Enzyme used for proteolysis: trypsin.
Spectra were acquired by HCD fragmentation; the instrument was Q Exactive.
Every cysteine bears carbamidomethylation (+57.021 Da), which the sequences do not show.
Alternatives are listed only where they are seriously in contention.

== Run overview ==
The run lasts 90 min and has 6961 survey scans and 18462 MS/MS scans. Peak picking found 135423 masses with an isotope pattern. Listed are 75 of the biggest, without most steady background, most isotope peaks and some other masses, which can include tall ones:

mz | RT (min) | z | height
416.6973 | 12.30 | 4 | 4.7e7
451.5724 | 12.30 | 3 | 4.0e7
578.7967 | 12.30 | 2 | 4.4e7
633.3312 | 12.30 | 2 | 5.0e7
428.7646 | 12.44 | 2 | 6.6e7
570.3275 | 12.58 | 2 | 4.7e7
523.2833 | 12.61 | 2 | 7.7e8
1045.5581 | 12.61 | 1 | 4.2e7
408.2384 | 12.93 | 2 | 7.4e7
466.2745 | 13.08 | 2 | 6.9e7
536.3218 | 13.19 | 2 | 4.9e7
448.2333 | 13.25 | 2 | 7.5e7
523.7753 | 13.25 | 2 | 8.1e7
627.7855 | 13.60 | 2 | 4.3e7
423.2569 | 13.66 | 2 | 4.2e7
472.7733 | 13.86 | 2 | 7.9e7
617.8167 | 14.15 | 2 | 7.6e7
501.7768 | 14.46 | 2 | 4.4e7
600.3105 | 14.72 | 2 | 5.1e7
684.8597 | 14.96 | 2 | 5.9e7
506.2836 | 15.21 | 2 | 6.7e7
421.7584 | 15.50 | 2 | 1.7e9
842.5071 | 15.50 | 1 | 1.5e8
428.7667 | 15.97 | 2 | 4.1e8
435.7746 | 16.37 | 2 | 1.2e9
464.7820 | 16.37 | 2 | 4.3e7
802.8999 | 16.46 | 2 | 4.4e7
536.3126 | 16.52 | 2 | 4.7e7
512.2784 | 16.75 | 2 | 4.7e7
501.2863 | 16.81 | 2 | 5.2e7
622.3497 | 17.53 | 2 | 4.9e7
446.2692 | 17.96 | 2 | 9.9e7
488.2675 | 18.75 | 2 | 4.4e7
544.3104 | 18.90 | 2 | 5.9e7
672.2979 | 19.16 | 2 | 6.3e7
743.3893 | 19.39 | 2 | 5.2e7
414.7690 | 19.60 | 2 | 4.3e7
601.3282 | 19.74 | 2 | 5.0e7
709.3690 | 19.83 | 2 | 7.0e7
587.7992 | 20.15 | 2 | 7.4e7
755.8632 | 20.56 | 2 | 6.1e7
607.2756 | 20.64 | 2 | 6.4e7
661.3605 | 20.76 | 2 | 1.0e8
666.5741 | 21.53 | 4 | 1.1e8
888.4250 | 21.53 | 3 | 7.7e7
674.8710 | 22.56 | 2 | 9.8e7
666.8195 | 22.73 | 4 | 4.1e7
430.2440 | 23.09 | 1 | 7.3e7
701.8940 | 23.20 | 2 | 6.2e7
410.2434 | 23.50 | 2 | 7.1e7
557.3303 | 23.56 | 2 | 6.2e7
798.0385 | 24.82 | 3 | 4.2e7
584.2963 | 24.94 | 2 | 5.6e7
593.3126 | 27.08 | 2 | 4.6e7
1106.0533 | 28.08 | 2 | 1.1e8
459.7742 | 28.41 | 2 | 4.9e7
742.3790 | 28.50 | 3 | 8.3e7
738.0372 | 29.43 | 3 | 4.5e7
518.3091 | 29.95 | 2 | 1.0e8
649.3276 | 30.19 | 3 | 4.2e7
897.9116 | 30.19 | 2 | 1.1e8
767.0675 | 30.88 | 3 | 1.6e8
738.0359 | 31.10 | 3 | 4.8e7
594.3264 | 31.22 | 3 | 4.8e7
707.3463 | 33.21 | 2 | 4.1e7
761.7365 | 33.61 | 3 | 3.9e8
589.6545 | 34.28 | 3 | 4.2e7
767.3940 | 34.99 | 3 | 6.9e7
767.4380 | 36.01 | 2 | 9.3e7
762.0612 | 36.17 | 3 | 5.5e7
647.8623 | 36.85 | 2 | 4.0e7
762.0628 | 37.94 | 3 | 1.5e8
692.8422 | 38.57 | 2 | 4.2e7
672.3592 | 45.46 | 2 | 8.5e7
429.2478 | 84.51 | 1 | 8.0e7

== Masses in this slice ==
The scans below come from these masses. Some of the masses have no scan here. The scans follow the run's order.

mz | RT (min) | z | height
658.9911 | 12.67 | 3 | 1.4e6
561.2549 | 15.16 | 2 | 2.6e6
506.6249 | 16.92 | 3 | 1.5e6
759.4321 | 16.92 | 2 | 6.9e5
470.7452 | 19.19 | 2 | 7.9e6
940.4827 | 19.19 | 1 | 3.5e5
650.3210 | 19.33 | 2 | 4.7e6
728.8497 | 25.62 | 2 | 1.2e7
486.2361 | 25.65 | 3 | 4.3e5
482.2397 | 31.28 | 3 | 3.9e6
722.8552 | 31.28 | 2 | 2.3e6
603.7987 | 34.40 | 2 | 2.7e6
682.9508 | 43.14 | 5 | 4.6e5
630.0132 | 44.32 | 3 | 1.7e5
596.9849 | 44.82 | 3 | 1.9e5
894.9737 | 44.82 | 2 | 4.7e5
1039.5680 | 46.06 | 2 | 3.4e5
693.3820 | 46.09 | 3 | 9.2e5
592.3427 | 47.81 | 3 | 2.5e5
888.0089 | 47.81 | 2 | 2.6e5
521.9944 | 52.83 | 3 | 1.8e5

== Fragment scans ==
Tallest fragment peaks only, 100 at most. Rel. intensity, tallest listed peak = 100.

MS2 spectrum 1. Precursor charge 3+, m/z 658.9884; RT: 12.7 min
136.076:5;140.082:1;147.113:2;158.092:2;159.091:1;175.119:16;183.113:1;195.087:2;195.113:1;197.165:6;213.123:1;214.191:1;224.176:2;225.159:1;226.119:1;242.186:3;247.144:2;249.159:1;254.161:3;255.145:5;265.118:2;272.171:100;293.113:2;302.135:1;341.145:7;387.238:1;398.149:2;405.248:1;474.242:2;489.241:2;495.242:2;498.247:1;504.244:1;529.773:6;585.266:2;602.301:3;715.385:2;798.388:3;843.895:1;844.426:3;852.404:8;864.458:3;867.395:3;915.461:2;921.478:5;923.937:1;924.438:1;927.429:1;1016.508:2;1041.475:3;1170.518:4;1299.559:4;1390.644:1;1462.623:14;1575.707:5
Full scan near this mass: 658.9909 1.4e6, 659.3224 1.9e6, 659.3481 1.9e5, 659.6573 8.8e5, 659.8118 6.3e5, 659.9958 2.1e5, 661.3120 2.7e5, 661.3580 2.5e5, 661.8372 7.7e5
Marked peaks:
175.12	y1
272.17	y2
867.40	y14++
923.94	y15++
242.19	b2
405.25	b3
852.40	b14++
158.09	y1-NH3
254.16	y2-H2O
255.15	y2-NH3
224.18	b2-H2O
225.16	b2-NH3
387.24	b3-H2O
843.90	b14-NH3++
214.19	a2
226.12	int PQ
265.12	int YE-CO
293.11	int YE
341.15	int PQD
585.27	int PFPQD
136.08	Y immonium
924.44	y15++ isotope
Putative peptide: KIYEENEGRPFPQDPR, probability 60%; or other, probability 40%

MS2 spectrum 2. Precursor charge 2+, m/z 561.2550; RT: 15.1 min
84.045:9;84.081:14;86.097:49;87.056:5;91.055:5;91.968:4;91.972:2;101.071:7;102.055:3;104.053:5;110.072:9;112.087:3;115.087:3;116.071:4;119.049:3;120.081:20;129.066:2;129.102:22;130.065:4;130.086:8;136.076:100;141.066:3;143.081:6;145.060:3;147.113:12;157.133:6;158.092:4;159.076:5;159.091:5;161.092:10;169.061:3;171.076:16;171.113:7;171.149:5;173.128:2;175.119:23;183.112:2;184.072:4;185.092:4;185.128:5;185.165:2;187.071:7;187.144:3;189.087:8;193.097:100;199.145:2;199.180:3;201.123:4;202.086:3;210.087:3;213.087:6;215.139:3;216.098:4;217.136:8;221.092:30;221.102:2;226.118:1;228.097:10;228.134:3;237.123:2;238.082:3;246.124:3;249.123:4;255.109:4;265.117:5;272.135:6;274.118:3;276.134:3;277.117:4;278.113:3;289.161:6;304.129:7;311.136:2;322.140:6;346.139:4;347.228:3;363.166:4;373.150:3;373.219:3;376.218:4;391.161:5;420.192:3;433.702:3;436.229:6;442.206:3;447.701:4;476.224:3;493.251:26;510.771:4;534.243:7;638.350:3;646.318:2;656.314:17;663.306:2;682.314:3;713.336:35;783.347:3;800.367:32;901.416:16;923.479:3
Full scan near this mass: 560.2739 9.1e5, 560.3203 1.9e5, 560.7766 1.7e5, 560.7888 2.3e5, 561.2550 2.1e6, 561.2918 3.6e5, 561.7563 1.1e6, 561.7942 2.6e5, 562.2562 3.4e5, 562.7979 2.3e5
Marked peaks:
175.12	y1
289.16	y2
436.23	y3
493.25	y4
656.31	y5
713.34	y6
800.37	y7
901.42	y8
221.09	b2
322.14	b3
158.09	y1-NH3
272.14	y2-NH3
476.22	y4-NH3
783.35	y7-NH3
442.21	y8-H2O++
304.13	b3-H2O
391.16	b4-H2O
193.10	a2
145.06	int SG
161.09	int TS-CO
171.08	int TS-H2O
189.09	int TS
237.12	int YT-CO
265.12	int YT
278.11	int GYG
87.06	N immonium
112.09	R-NH3 immonium
120.08	F immonium
136.08	Y immonium
Putative peptide: GYTSGYGFNR, probability 99%

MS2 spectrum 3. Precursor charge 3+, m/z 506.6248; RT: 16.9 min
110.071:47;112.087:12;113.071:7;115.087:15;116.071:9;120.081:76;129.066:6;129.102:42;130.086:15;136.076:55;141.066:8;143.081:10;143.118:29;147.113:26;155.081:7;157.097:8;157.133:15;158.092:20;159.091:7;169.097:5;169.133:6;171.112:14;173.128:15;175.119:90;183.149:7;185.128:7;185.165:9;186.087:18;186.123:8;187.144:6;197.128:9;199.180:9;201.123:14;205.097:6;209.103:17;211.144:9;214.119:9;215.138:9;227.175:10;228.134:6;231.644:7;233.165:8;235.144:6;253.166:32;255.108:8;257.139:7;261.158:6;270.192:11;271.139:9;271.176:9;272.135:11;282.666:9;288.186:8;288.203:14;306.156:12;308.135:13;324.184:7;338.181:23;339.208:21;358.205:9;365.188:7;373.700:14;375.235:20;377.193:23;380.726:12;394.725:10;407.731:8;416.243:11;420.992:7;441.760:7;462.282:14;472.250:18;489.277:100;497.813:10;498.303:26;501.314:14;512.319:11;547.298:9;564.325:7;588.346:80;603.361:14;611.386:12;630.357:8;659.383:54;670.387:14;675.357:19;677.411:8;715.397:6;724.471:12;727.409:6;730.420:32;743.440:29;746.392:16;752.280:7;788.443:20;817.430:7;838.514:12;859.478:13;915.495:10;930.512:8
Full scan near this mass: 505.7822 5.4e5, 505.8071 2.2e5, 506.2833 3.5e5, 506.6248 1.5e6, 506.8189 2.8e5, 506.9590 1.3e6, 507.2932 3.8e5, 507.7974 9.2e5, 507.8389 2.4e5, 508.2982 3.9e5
Marked peaks:
175.12	y1
288.20	y2
375.24	y3
489.28	y4
588.35	y5
659.38	y6
730.42	y7
915.50	y9
211.14	b2
603.36	b6
788.44	b8
394.73	b8++
859.48	b9
930.51	b10
158.09	y1-NH3
270.19	y2-H2O
271.18	y2-NH3
358.21	y3-NH3
472.25	y4-NH3
183.15	a2
271.14	int QAA
306.16	int PAH
377.19	int PAHA
547.30	int PAHAIG
110.07	H immonium
112.09	R-NH3 immonium
Putative peptide: LPAHAIGQAAVNSLR, probability 99%

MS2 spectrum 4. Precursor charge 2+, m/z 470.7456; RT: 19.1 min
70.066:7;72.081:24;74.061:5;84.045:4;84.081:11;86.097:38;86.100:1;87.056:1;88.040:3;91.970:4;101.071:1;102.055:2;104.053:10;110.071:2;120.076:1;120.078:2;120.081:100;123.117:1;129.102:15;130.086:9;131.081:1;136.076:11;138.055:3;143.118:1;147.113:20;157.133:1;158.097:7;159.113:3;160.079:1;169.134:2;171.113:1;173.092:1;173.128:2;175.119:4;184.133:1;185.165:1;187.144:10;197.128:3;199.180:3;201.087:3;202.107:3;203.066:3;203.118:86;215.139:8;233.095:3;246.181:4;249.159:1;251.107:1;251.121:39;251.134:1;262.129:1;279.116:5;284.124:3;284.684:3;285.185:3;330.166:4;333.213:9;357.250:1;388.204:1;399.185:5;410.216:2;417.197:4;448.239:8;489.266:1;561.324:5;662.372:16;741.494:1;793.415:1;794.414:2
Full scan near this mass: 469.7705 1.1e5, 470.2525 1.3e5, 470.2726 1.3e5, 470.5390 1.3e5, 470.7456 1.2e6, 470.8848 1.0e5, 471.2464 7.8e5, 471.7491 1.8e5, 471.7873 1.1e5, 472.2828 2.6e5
Marked peaks:
147.11	y1
246.18	y2
333.21	y3
448.24	y4
561.32	y5
662.37	y6
793.42	y7
279.12	b2
129.10	y1-H2O
130.09	y1-NH3
388.20	y7-H2O++
251.12	a2
187.14	int TI-CO
197.13	int TI-H2O
203.07	int DS
215.14	int TI
233.10	int MT
330.17	int TID
417.20	int TIDS
72.08	V immonium
74.06	T immonium
84.08	K-NH3 immonium
86.10	L/I immonium
88.04	D immonium
104.05	M immonium
120.08	F immonium
Putative peptide: FMTIDSVK, probability 99%

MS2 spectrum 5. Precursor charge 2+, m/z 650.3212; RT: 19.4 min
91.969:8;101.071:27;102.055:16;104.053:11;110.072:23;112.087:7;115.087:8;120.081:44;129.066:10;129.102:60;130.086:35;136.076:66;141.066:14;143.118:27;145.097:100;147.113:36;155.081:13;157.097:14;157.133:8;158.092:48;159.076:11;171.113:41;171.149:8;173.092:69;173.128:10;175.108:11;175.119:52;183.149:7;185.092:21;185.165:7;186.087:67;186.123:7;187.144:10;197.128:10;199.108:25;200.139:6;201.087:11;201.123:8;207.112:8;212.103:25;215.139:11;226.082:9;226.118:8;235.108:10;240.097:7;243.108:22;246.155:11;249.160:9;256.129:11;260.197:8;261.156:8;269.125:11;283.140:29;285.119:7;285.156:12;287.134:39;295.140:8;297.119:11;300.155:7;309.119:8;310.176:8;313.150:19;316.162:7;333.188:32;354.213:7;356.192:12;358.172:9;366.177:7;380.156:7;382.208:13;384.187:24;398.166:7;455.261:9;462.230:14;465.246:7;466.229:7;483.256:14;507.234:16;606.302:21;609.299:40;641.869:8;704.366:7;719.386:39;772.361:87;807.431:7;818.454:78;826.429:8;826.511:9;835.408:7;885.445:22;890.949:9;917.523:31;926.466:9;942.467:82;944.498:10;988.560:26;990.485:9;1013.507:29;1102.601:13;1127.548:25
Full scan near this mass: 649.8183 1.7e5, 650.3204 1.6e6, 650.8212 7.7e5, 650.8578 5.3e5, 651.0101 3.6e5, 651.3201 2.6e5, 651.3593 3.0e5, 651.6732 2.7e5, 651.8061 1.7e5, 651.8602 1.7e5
Marked peaks:
175.12	y1
246.16	y2
333.19	y3
462.23	y4
609.30	y5
772.36	y6
885.45	y7
942.47	y8
1013.51	y9
1127.55	y10
173.09	b2
287.13	b3
358.17	b4
158.09	y1-NH3
316.16	y3-NH3
155.08	b2-H2O
269.13	b3-H2O
398.17	b5-NH3
145.10	a2
243.11	int NAG
356.19	int NAGL
102.06	E immonium
112.09	R-NH3 immonium
120.08	F immonium
136.08	Y immonium
Putative peptide: TANAGLYFESAR, probability 99%

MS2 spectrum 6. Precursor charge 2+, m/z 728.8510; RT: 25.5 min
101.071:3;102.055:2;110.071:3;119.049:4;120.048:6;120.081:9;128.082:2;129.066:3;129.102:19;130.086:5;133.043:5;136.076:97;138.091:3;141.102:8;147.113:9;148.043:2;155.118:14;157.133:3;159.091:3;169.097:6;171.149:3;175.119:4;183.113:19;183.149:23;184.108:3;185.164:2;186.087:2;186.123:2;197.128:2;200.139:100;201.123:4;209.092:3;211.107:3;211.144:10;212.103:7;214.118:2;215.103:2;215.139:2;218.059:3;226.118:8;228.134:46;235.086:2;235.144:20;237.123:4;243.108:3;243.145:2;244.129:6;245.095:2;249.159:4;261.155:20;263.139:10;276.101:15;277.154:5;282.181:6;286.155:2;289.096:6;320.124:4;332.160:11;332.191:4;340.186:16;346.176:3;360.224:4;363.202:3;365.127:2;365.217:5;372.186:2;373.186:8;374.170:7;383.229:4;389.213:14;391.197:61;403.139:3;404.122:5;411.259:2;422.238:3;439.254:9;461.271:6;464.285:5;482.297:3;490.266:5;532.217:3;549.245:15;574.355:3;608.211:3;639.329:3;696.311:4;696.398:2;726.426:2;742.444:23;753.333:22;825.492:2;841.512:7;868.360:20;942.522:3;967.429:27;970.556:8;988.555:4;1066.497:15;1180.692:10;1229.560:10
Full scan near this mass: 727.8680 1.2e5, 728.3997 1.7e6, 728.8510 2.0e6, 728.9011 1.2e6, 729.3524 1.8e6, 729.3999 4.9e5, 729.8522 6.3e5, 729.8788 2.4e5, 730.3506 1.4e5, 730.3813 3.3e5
Marked peaks:
147.11	y1
261.16	y2
332.19	y3
389.21	y4
549.25	y5
696.31	y6
753.33	y7
868.36	y8
967.43	y9
1066.50	y10
1229.56	y11
228.13	b2
391.20	b3
490.27	b4
129.10	y1-H2O
130.09	y1-NH3
243.15	y2-H2O
244.13	y2-NH3
372.19	y4-NH3
532.22	y5-NH3
211.11	b2-NH3
373.19	b3-H2O
374.17	b3-NH3
200.14	a2
363.20	a3
101.07	int GA-CO
129.07	int GA
186.09	int AN
215.10	int VD
218.06	int CG
235.14	int YV-CO
243.11	int GAN
249.16	int LY-CO
263.14	int YV
277.15	int LY
289.10	int CGA
320.12	int DGF
365.13	int GFC
403.14	int CGAN
120.08	F immonium
133.04	C(cam) immonium
136.08	Y immonium
Putative peptide: NLYVVDGFCGANK, probability 99%

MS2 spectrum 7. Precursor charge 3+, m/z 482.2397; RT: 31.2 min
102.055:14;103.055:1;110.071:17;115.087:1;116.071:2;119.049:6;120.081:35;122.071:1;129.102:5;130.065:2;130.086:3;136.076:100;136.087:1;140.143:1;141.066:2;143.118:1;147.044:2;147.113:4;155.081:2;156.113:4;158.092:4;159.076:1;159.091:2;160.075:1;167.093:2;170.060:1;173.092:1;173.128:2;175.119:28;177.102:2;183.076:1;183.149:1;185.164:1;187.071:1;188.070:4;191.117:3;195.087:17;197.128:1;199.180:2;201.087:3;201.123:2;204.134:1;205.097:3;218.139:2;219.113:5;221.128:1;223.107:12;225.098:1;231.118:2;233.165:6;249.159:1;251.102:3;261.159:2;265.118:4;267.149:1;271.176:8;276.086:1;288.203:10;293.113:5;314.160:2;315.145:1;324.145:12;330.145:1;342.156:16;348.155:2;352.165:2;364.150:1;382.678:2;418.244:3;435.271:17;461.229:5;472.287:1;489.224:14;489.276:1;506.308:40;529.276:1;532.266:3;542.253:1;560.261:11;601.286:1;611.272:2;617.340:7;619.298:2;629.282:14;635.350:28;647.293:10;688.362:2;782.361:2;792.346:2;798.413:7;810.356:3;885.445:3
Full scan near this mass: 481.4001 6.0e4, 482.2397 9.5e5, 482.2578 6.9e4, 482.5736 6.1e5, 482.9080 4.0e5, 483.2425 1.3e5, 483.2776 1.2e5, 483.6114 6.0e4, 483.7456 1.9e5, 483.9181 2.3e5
Marked peaks:
175.12	y1
288.20	y2
435.27	y3
218.14	y3++
506.31	y4
635.35	y5
798.41	y6
885.45	y7
195.09	b2
342.16	b3
489.22	b4
560.26	b5
647.29	b6
810.36	b7
158.09	y1-NH3
271.18	y2-NH3
418.24	y3-NH3
489.28	y4-NH3
617.34	y5-H2O
542.25	b5-H2O
629.28	b6-H2O
315.15	b6-H2O++
792.35	b7-H2O
167.09	a2
314.16	a3
461.23	a4
532.27	a5
619.30	a6
782.36	a7
141.07	int AS-H2O
159.08	int AS
173.09	int EA-CO
177.10	int GF-CO
183.08	int EA-H2O
191.12	int FA-CO
201.09	int EA
205.10	int GF
219.11	int FA
223.11	int SY-CO
233.17	int FI-CO
251.10	int SY
261.16	int FI
265.12	int YE-CO
293.11	int YE
330.15	int EAF-H2O
348.16	int EAF
352.17	int GFF
364.15	int YEA
102.06	E immonium
110.07	H immonium
120.08	F immonium
136.08	Y immonium
Putative peptide: HGFFASYEAFIR, probability 99%

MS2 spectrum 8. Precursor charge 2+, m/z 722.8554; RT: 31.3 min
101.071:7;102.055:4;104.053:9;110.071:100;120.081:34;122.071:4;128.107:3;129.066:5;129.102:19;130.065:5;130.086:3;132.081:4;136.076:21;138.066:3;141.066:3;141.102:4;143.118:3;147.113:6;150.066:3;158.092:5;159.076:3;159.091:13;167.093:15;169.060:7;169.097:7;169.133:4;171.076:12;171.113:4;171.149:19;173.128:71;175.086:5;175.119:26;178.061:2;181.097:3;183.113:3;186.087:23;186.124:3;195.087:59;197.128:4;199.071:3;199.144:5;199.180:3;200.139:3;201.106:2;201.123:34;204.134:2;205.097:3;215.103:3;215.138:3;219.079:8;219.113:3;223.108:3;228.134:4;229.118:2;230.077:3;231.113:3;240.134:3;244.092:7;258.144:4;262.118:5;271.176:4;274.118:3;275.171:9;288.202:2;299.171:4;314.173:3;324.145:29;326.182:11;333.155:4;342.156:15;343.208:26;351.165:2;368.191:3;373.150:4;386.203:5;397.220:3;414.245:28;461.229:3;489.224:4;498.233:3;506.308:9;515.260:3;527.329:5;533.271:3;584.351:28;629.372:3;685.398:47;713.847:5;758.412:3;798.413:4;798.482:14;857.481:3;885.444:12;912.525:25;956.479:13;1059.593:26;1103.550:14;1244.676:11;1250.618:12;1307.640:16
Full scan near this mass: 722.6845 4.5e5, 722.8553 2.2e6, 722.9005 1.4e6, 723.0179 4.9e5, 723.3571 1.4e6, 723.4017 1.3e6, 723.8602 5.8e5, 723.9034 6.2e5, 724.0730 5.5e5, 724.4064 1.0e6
The same neutral mass as scan 7, in a different charge state and at about the same time. Recurring here: scan 7's b2, b3, b4, y1, y2, y4, y6 and y7.
Marked peaks:
175.12	y1
288.20	y2
506.31	y4
798.41	y6
885.44	y7
956.48	y8
1103.55	y9
1250.62	y10
1307.64	y11
195.09	b2
342.16	b3
489.22	b4
158.09	y1-NH3
271.18	y2-NH3
167.09	a2
461.23	a4
713.85	p-H2O++
102.06	E immonium
110.07	H immonium
120.08	F immonium
136.08	Y immonium
Putative peptide: HGFFASYEAFIR, probability 99%
Probably mixed in: SIGQFNLTGIAPAR (2+), giving b2 201.12, b3 258.14, y3 343.21, b4 386.20, y4 414.25, y5 527.33, b5 533.27, y6 584.35, y7 685.40, y8 798.48, y9 912.53, y10 1059.59, y12 1244.68

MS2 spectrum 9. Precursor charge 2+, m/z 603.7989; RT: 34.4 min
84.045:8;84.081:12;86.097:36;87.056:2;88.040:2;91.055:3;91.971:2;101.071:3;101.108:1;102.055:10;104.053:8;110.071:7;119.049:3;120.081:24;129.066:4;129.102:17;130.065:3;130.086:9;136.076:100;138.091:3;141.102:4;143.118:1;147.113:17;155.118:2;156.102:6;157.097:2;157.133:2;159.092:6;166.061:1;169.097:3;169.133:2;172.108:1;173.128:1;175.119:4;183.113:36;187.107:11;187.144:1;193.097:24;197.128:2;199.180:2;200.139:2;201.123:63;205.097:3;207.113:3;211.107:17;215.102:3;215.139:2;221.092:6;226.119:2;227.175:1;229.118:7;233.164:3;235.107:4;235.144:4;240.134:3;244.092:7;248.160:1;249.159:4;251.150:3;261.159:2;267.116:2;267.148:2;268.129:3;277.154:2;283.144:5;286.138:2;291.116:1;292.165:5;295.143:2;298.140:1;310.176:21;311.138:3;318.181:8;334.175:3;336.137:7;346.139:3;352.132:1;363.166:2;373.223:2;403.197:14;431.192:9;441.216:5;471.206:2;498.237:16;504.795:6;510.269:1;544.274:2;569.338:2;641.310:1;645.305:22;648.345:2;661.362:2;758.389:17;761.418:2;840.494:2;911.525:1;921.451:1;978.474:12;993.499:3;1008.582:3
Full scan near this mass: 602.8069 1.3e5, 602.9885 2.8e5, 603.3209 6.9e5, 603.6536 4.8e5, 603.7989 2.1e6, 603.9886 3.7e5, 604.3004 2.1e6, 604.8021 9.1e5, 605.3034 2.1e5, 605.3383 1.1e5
Marked peaks:
147.11	y1
310.18	y2
441.22	y3
498.24	y4
645.31	y5
758.39	y6
921.45	y7
978.47	y8
229.12	b2
286.14	b3
129.10	y1-H2O
130.09	y1-NH3
292.17	y2-H2O
211.11	b2-H2O
268.13	b3-H2O
431.19	b4-H2O
544.27	b5-H2O
102.06	a1
201.12	a2
157.10	int VG
193.10	int GY-CO
205.10	int FG
221.09	int GY
233.16	int LF-CO
249.16	int YL-CO
261.16	int LF
277.15	int YL
318.18	int LFG
334.18	int GYL
336.14	int FGM
352.13	int GMY
84.05	E-H2O immonium
84.08	K-NH3 immonium
86.10	L/I immonium
101.11	K immonium
104.05	M immonium
120.08	F immonium
136.08	Y immonium
Putative peptide: EVGYLFGMYK, probability 99%

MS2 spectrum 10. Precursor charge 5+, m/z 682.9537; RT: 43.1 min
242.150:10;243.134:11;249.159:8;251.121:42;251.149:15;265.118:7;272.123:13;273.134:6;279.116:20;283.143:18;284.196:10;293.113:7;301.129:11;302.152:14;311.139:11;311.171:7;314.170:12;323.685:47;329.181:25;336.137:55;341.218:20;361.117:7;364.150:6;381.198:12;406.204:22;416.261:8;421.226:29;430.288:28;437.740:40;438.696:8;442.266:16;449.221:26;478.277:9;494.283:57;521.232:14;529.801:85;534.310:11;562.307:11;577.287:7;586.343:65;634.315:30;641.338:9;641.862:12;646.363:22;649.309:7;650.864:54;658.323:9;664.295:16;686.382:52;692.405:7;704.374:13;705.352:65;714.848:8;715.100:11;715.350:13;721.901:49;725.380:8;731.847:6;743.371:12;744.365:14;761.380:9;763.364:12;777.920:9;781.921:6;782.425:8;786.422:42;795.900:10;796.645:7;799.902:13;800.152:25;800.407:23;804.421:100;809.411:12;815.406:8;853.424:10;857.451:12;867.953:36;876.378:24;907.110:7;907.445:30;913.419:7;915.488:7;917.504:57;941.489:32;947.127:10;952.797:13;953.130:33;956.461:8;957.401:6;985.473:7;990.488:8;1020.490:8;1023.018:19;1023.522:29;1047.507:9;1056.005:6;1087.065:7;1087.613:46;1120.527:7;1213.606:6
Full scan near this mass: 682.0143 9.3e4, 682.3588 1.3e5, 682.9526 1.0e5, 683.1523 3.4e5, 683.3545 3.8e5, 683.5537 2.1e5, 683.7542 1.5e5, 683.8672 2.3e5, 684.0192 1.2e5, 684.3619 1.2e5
Marked peaks:
430.29	y3
646.36	y5
323.69	y5++
381.20	y6++
437.74	y7++
494.28	y8++
529.80	y9++
586.34	y10++
650.86	y11++
686.38	y12++
721.90	y13++
786.42	y14++
867.95	y15++
941.49	y16++
1023.02	y17++
1087.07	y18++
907.11	y22+++
952.80	y23+++
990.49	y24+++
329.18	b3
442.27	b4
692.41	b6
1020.49	b16++
1056.01	b17++
1120.53	b18++
744.37	y6-NH3
857.45	y7-NH3
641.86	y11-H2O++
311.17	b3-H2O
243.13	int EL
251.15	int IH
265.12	int YE-CO
272.12	int EAA
273.13	int HY-CO
283.14	int YF-CO
293.11	int YE
301.13	int HY
311.14	int YF
314.17	int AEL
341.22	int LNL
364.15	int YEA
478.28	int NLIH
953.13	y23+++ isotope
1023.52	y17++ isotope
Putative peptide: TLNLIHYMHDKYFYEAAELALIDTDVRR, probability 99%

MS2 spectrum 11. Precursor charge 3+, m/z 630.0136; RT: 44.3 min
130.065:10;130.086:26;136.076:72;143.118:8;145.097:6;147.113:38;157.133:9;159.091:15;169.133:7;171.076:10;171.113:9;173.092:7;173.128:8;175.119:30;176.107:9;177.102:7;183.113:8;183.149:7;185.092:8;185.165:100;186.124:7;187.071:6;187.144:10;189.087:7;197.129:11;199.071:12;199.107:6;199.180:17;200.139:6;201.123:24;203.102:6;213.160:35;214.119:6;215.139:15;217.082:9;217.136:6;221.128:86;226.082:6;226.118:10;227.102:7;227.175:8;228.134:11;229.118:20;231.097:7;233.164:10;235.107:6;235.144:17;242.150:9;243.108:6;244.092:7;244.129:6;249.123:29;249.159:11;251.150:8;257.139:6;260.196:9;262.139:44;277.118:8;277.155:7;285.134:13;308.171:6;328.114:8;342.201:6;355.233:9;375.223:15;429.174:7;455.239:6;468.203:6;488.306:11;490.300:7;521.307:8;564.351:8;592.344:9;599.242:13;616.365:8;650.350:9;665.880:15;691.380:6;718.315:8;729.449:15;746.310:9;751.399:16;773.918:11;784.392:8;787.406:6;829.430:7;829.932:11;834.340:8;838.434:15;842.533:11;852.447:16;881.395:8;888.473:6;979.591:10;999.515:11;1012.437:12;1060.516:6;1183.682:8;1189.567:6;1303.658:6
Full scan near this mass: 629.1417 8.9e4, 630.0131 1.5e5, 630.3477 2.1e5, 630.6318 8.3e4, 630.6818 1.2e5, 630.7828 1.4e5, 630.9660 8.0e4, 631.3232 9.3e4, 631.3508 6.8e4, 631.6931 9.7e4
Marked peaks:
147.11	y1
262.14	y2
375.22	y3
488.31	y4
616.37	y5
729.45	y6
842.53	y7
979.59	y8
490.30	y8++
1183.68	y10
592.34	y10++
665.88	y11++
773.92	y13++
838.43	y14++
213.16	b2
342.20	b3
130.09	y1-NH3
244.13	y2-H2O
829.43	y14-H2O++
185.17	a2
355.23	int IIQ
455.24	int GFHI
829.93	y14-H2O++ isotope
Putative peptide: IVESEFGFHIIQLIDK, probability 99%

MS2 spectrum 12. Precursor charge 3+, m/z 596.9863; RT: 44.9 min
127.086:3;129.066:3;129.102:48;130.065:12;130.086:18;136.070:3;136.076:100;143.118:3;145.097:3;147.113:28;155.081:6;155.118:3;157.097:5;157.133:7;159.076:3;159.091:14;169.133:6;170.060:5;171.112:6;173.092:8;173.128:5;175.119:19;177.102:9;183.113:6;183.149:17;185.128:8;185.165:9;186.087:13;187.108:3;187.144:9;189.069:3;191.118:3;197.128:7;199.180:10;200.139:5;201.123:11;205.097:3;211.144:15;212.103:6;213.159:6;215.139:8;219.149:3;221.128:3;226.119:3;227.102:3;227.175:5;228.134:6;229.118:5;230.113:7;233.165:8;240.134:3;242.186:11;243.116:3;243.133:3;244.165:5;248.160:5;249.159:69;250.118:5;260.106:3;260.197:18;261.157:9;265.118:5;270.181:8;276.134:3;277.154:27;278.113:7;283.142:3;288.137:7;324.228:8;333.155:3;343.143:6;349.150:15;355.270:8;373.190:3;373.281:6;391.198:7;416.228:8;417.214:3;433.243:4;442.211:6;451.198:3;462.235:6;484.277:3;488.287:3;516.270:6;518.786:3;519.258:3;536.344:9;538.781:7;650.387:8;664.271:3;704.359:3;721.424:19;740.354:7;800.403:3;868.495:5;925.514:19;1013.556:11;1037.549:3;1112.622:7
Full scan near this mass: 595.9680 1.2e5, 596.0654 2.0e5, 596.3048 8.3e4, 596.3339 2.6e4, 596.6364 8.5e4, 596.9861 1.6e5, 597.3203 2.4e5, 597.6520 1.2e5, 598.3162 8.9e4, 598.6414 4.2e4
Marked peaks:
147.11	y1
260.20	y2
373.28	y3
187.14	y3++
536.34	y4
650.39	y5
721.42	y6
868.50	y7
925.51	y8
277.15	b2
433.24	b4
129.10	y1-H2O
130.09	y1-NH3
242.19	y2-H2O
355.27	y3-H2O
249.16	a2
260.11	int GMA
270.18	int IVG
276.13	int GFA
288.14	int VGM
333.16	int QGF
349.15	int ANY
391.20	int NYI
462.24	int ANYI
136.08	Y immonium
Putative peptide: YIVGMATQGFANYILK, probability 99%

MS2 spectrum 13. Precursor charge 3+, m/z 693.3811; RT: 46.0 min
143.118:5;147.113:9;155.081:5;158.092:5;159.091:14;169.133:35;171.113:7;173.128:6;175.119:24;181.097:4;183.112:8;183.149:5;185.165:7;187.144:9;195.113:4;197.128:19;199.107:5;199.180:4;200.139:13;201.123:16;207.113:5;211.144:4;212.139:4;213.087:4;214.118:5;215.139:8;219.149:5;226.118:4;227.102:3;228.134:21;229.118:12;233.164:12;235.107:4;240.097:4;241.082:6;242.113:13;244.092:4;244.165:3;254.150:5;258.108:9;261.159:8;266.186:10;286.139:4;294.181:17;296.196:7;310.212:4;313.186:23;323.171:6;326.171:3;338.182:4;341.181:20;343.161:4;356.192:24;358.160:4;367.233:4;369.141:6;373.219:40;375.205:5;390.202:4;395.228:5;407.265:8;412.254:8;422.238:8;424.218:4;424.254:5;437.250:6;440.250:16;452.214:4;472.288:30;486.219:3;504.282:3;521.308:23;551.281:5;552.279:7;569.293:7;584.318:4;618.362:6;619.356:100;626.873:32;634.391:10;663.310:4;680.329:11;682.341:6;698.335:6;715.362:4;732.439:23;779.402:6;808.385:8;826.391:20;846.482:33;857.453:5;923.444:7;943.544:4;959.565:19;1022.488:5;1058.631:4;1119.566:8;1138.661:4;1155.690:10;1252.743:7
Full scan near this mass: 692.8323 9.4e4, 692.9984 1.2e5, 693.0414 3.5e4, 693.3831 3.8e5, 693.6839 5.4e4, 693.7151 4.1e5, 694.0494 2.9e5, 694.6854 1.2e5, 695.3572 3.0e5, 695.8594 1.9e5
Marked peaks:
175.12	y1
373.22	y3
472.29	y4
619.36	y5
732.44	y6
846.48	y7
959.57	y8
1058.63	y9
1155.69	y10
1252.74	y11
626.87	y11++
242.11	b3
341.18	b4
440.25	b5
569.29	b6
698.34	b7
826.39	b8
923.44	b9
1119.57	b11
158.09	y1-NH3
356.19	y3-NH3
228.13	y4-NH3++
521.31	y9-NH3++
1138.66	y10-NH3
618.36	y11-NH3++
323.17	b4-H2O
422.24	b5-H2O
551.28	b6-H2O
680.33	b7-H2O
808.39	b8-H2O
214.12	a3
313.19	a4
412.25	a5
155.08	int GP
169.13	int PV-CO
171.11	int PT-CO
181.10	int PT-H2O
195.11	int PP
197.13	int PV
199.11	int PT
201.12	int VE-CO
226.12	int QP
229.12	int VE
233.16	int IF-CO
240.10	int EQ-H2O
254.15	int GPV
258.11	int EQ
261.16	int IF
294.18	int PPV
296.20	int PVV
310.21	int PVL
358.16	int VEE
375.21	int NIF
407.27	int PPVL
424.25	int PVLN
452.21	int EQPP
486.22	int VEEQ
634.39	int PPVLNI
682.34	int PVVEEQ
Putative peptide: SGPVVEEQPPVLNIFVPTR, probability 99%

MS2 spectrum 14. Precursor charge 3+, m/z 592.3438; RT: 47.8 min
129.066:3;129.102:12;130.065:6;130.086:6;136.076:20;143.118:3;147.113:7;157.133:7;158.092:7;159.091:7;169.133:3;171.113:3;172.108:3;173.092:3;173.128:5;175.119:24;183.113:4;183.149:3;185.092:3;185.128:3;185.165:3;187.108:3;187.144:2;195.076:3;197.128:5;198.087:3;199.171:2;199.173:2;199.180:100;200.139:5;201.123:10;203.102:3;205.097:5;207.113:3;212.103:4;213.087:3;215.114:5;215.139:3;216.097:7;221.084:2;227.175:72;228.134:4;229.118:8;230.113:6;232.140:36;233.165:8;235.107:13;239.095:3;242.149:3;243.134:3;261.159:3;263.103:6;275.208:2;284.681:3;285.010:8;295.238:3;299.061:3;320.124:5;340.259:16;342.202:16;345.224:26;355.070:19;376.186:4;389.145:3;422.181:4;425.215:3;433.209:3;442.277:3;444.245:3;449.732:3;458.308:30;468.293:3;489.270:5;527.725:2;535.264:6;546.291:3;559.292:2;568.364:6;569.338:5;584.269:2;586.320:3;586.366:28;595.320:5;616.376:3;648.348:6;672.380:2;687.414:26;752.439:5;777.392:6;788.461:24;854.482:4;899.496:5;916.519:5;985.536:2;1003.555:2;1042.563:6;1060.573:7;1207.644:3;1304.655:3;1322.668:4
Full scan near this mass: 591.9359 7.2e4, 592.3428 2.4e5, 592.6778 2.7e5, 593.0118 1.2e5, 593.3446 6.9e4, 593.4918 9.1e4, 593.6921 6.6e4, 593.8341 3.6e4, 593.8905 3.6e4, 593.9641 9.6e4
Marked peaks:
175.12	y1
232.14	y2
345.22	y3
458.31	y4
586.37	y5
687.41	y6
788.46	y7
916.52	y8
1003.56	y9
1060.57	y10
1207.64	y11
1322.67	y12
227.18	b2
340.26	b3
568.36	b5
158.09	y1-NH3
215.11	y2-NH3
569.34	y5-NH3
899.50	y8-NH3
985.54	y9-H2O
1042.56	y10-H2O
595.32	y11-H2O++
1304.66	y12-H2O
199.18	a2
143.12	int IG-CO
171.11	int IG
185.09	int TT-H2O
198.09	int SQ-H2O
201.12	int LD-CO
203.10	int TT
205.10	int FG
212.10	int QT-H2O
216.10	int SQ
229.12	int LD
230.11	int QT
235.11	int DF-CO
242.15	int QL
263.10	int DF
320.12	int DFG
342.20	int ILD
376.19	int LDF
433.21	int LDFG
444.25	int TTQL
489.27	int ILDF
Putative peptide: IIILDFGSQTTQLIGR, probability 99%

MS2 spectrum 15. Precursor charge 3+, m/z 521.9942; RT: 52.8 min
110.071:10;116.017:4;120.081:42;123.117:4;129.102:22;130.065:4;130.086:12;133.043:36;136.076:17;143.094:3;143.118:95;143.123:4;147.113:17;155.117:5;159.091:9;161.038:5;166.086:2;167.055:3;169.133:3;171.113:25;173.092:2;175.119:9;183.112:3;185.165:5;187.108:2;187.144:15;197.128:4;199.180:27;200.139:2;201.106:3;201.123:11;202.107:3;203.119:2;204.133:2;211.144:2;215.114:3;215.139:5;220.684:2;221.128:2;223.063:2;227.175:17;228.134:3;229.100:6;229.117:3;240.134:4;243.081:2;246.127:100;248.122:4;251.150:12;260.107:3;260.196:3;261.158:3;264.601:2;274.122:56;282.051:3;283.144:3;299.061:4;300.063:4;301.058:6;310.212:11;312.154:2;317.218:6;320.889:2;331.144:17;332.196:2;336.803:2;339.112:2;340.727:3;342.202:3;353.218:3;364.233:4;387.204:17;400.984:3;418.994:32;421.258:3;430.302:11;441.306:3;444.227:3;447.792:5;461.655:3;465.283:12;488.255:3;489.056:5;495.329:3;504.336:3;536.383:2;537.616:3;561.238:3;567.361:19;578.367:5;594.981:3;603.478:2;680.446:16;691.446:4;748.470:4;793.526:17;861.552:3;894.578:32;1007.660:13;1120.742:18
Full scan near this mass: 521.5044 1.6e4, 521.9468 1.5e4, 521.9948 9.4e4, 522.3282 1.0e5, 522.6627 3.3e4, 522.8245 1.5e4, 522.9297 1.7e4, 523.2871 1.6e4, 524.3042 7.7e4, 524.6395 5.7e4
Marked peaks:
147.11	y1
260.20	y2
317.22	y3
430.30	y4
567.36	y5
680.45	y6
340.73	y6++
793.53	y7
894.58	y8
447.79	y8++
1007.66	y9
504.34	y9++
1120.74	y10
171.11	b2
331.14	b3
444.23	b4
129.10	y1-H2O
130.09	y1-NH3
495.33	y9-H2O++
143.12	a2
364.23	int LLH
387.20	int CIL
421.26	int LHLG
441.31	int ILLT
465.28	int TLLH
110.07	H immonium
133.04	C(cam) immonium
Putative peptide: AVCILLTLLHLGIK, probability 99%

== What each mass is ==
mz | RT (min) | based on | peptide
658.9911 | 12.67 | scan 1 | KIYEENEGRPFPQDPR (uncertain)
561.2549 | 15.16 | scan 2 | GYTSGYGFNR
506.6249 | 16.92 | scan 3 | LPAHAIGQAAVNSLR
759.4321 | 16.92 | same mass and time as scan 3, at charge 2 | LPAHAIGQAAVNSLR
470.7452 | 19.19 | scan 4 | FMTIDSVK
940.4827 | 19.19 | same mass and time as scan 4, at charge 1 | FMTIDSVK
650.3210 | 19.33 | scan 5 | TANAGLYFESAR
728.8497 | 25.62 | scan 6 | NLYVVDGFCGANK
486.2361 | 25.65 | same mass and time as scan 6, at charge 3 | NLYVVDGFCGANK
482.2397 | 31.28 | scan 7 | HGFFASYEAFIR
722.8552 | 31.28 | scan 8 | HGFFASYEAFIR
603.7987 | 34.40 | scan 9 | EVGYLFGMYK
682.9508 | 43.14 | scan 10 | TLNLIHYMHDKYFYEAAELALIDTDVRR
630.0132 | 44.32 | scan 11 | IVESEFGFHIIQLIDK
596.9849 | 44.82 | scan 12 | YIVGMATQGFANYILK
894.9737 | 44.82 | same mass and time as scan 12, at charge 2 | YIVGMATQGFANYILK
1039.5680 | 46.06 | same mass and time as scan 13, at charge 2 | SGPVVEEQPPVLNIFVPTR
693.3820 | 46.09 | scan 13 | SGPVVEEQPPVLNIFVPTR
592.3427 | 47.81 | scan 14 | IIILDFGSQTTQLIGR
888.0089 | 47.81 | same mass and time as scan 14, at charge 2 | IIILDFGSQTTQLIGR
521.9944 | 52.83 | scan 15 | AVCILLTLLHLGIK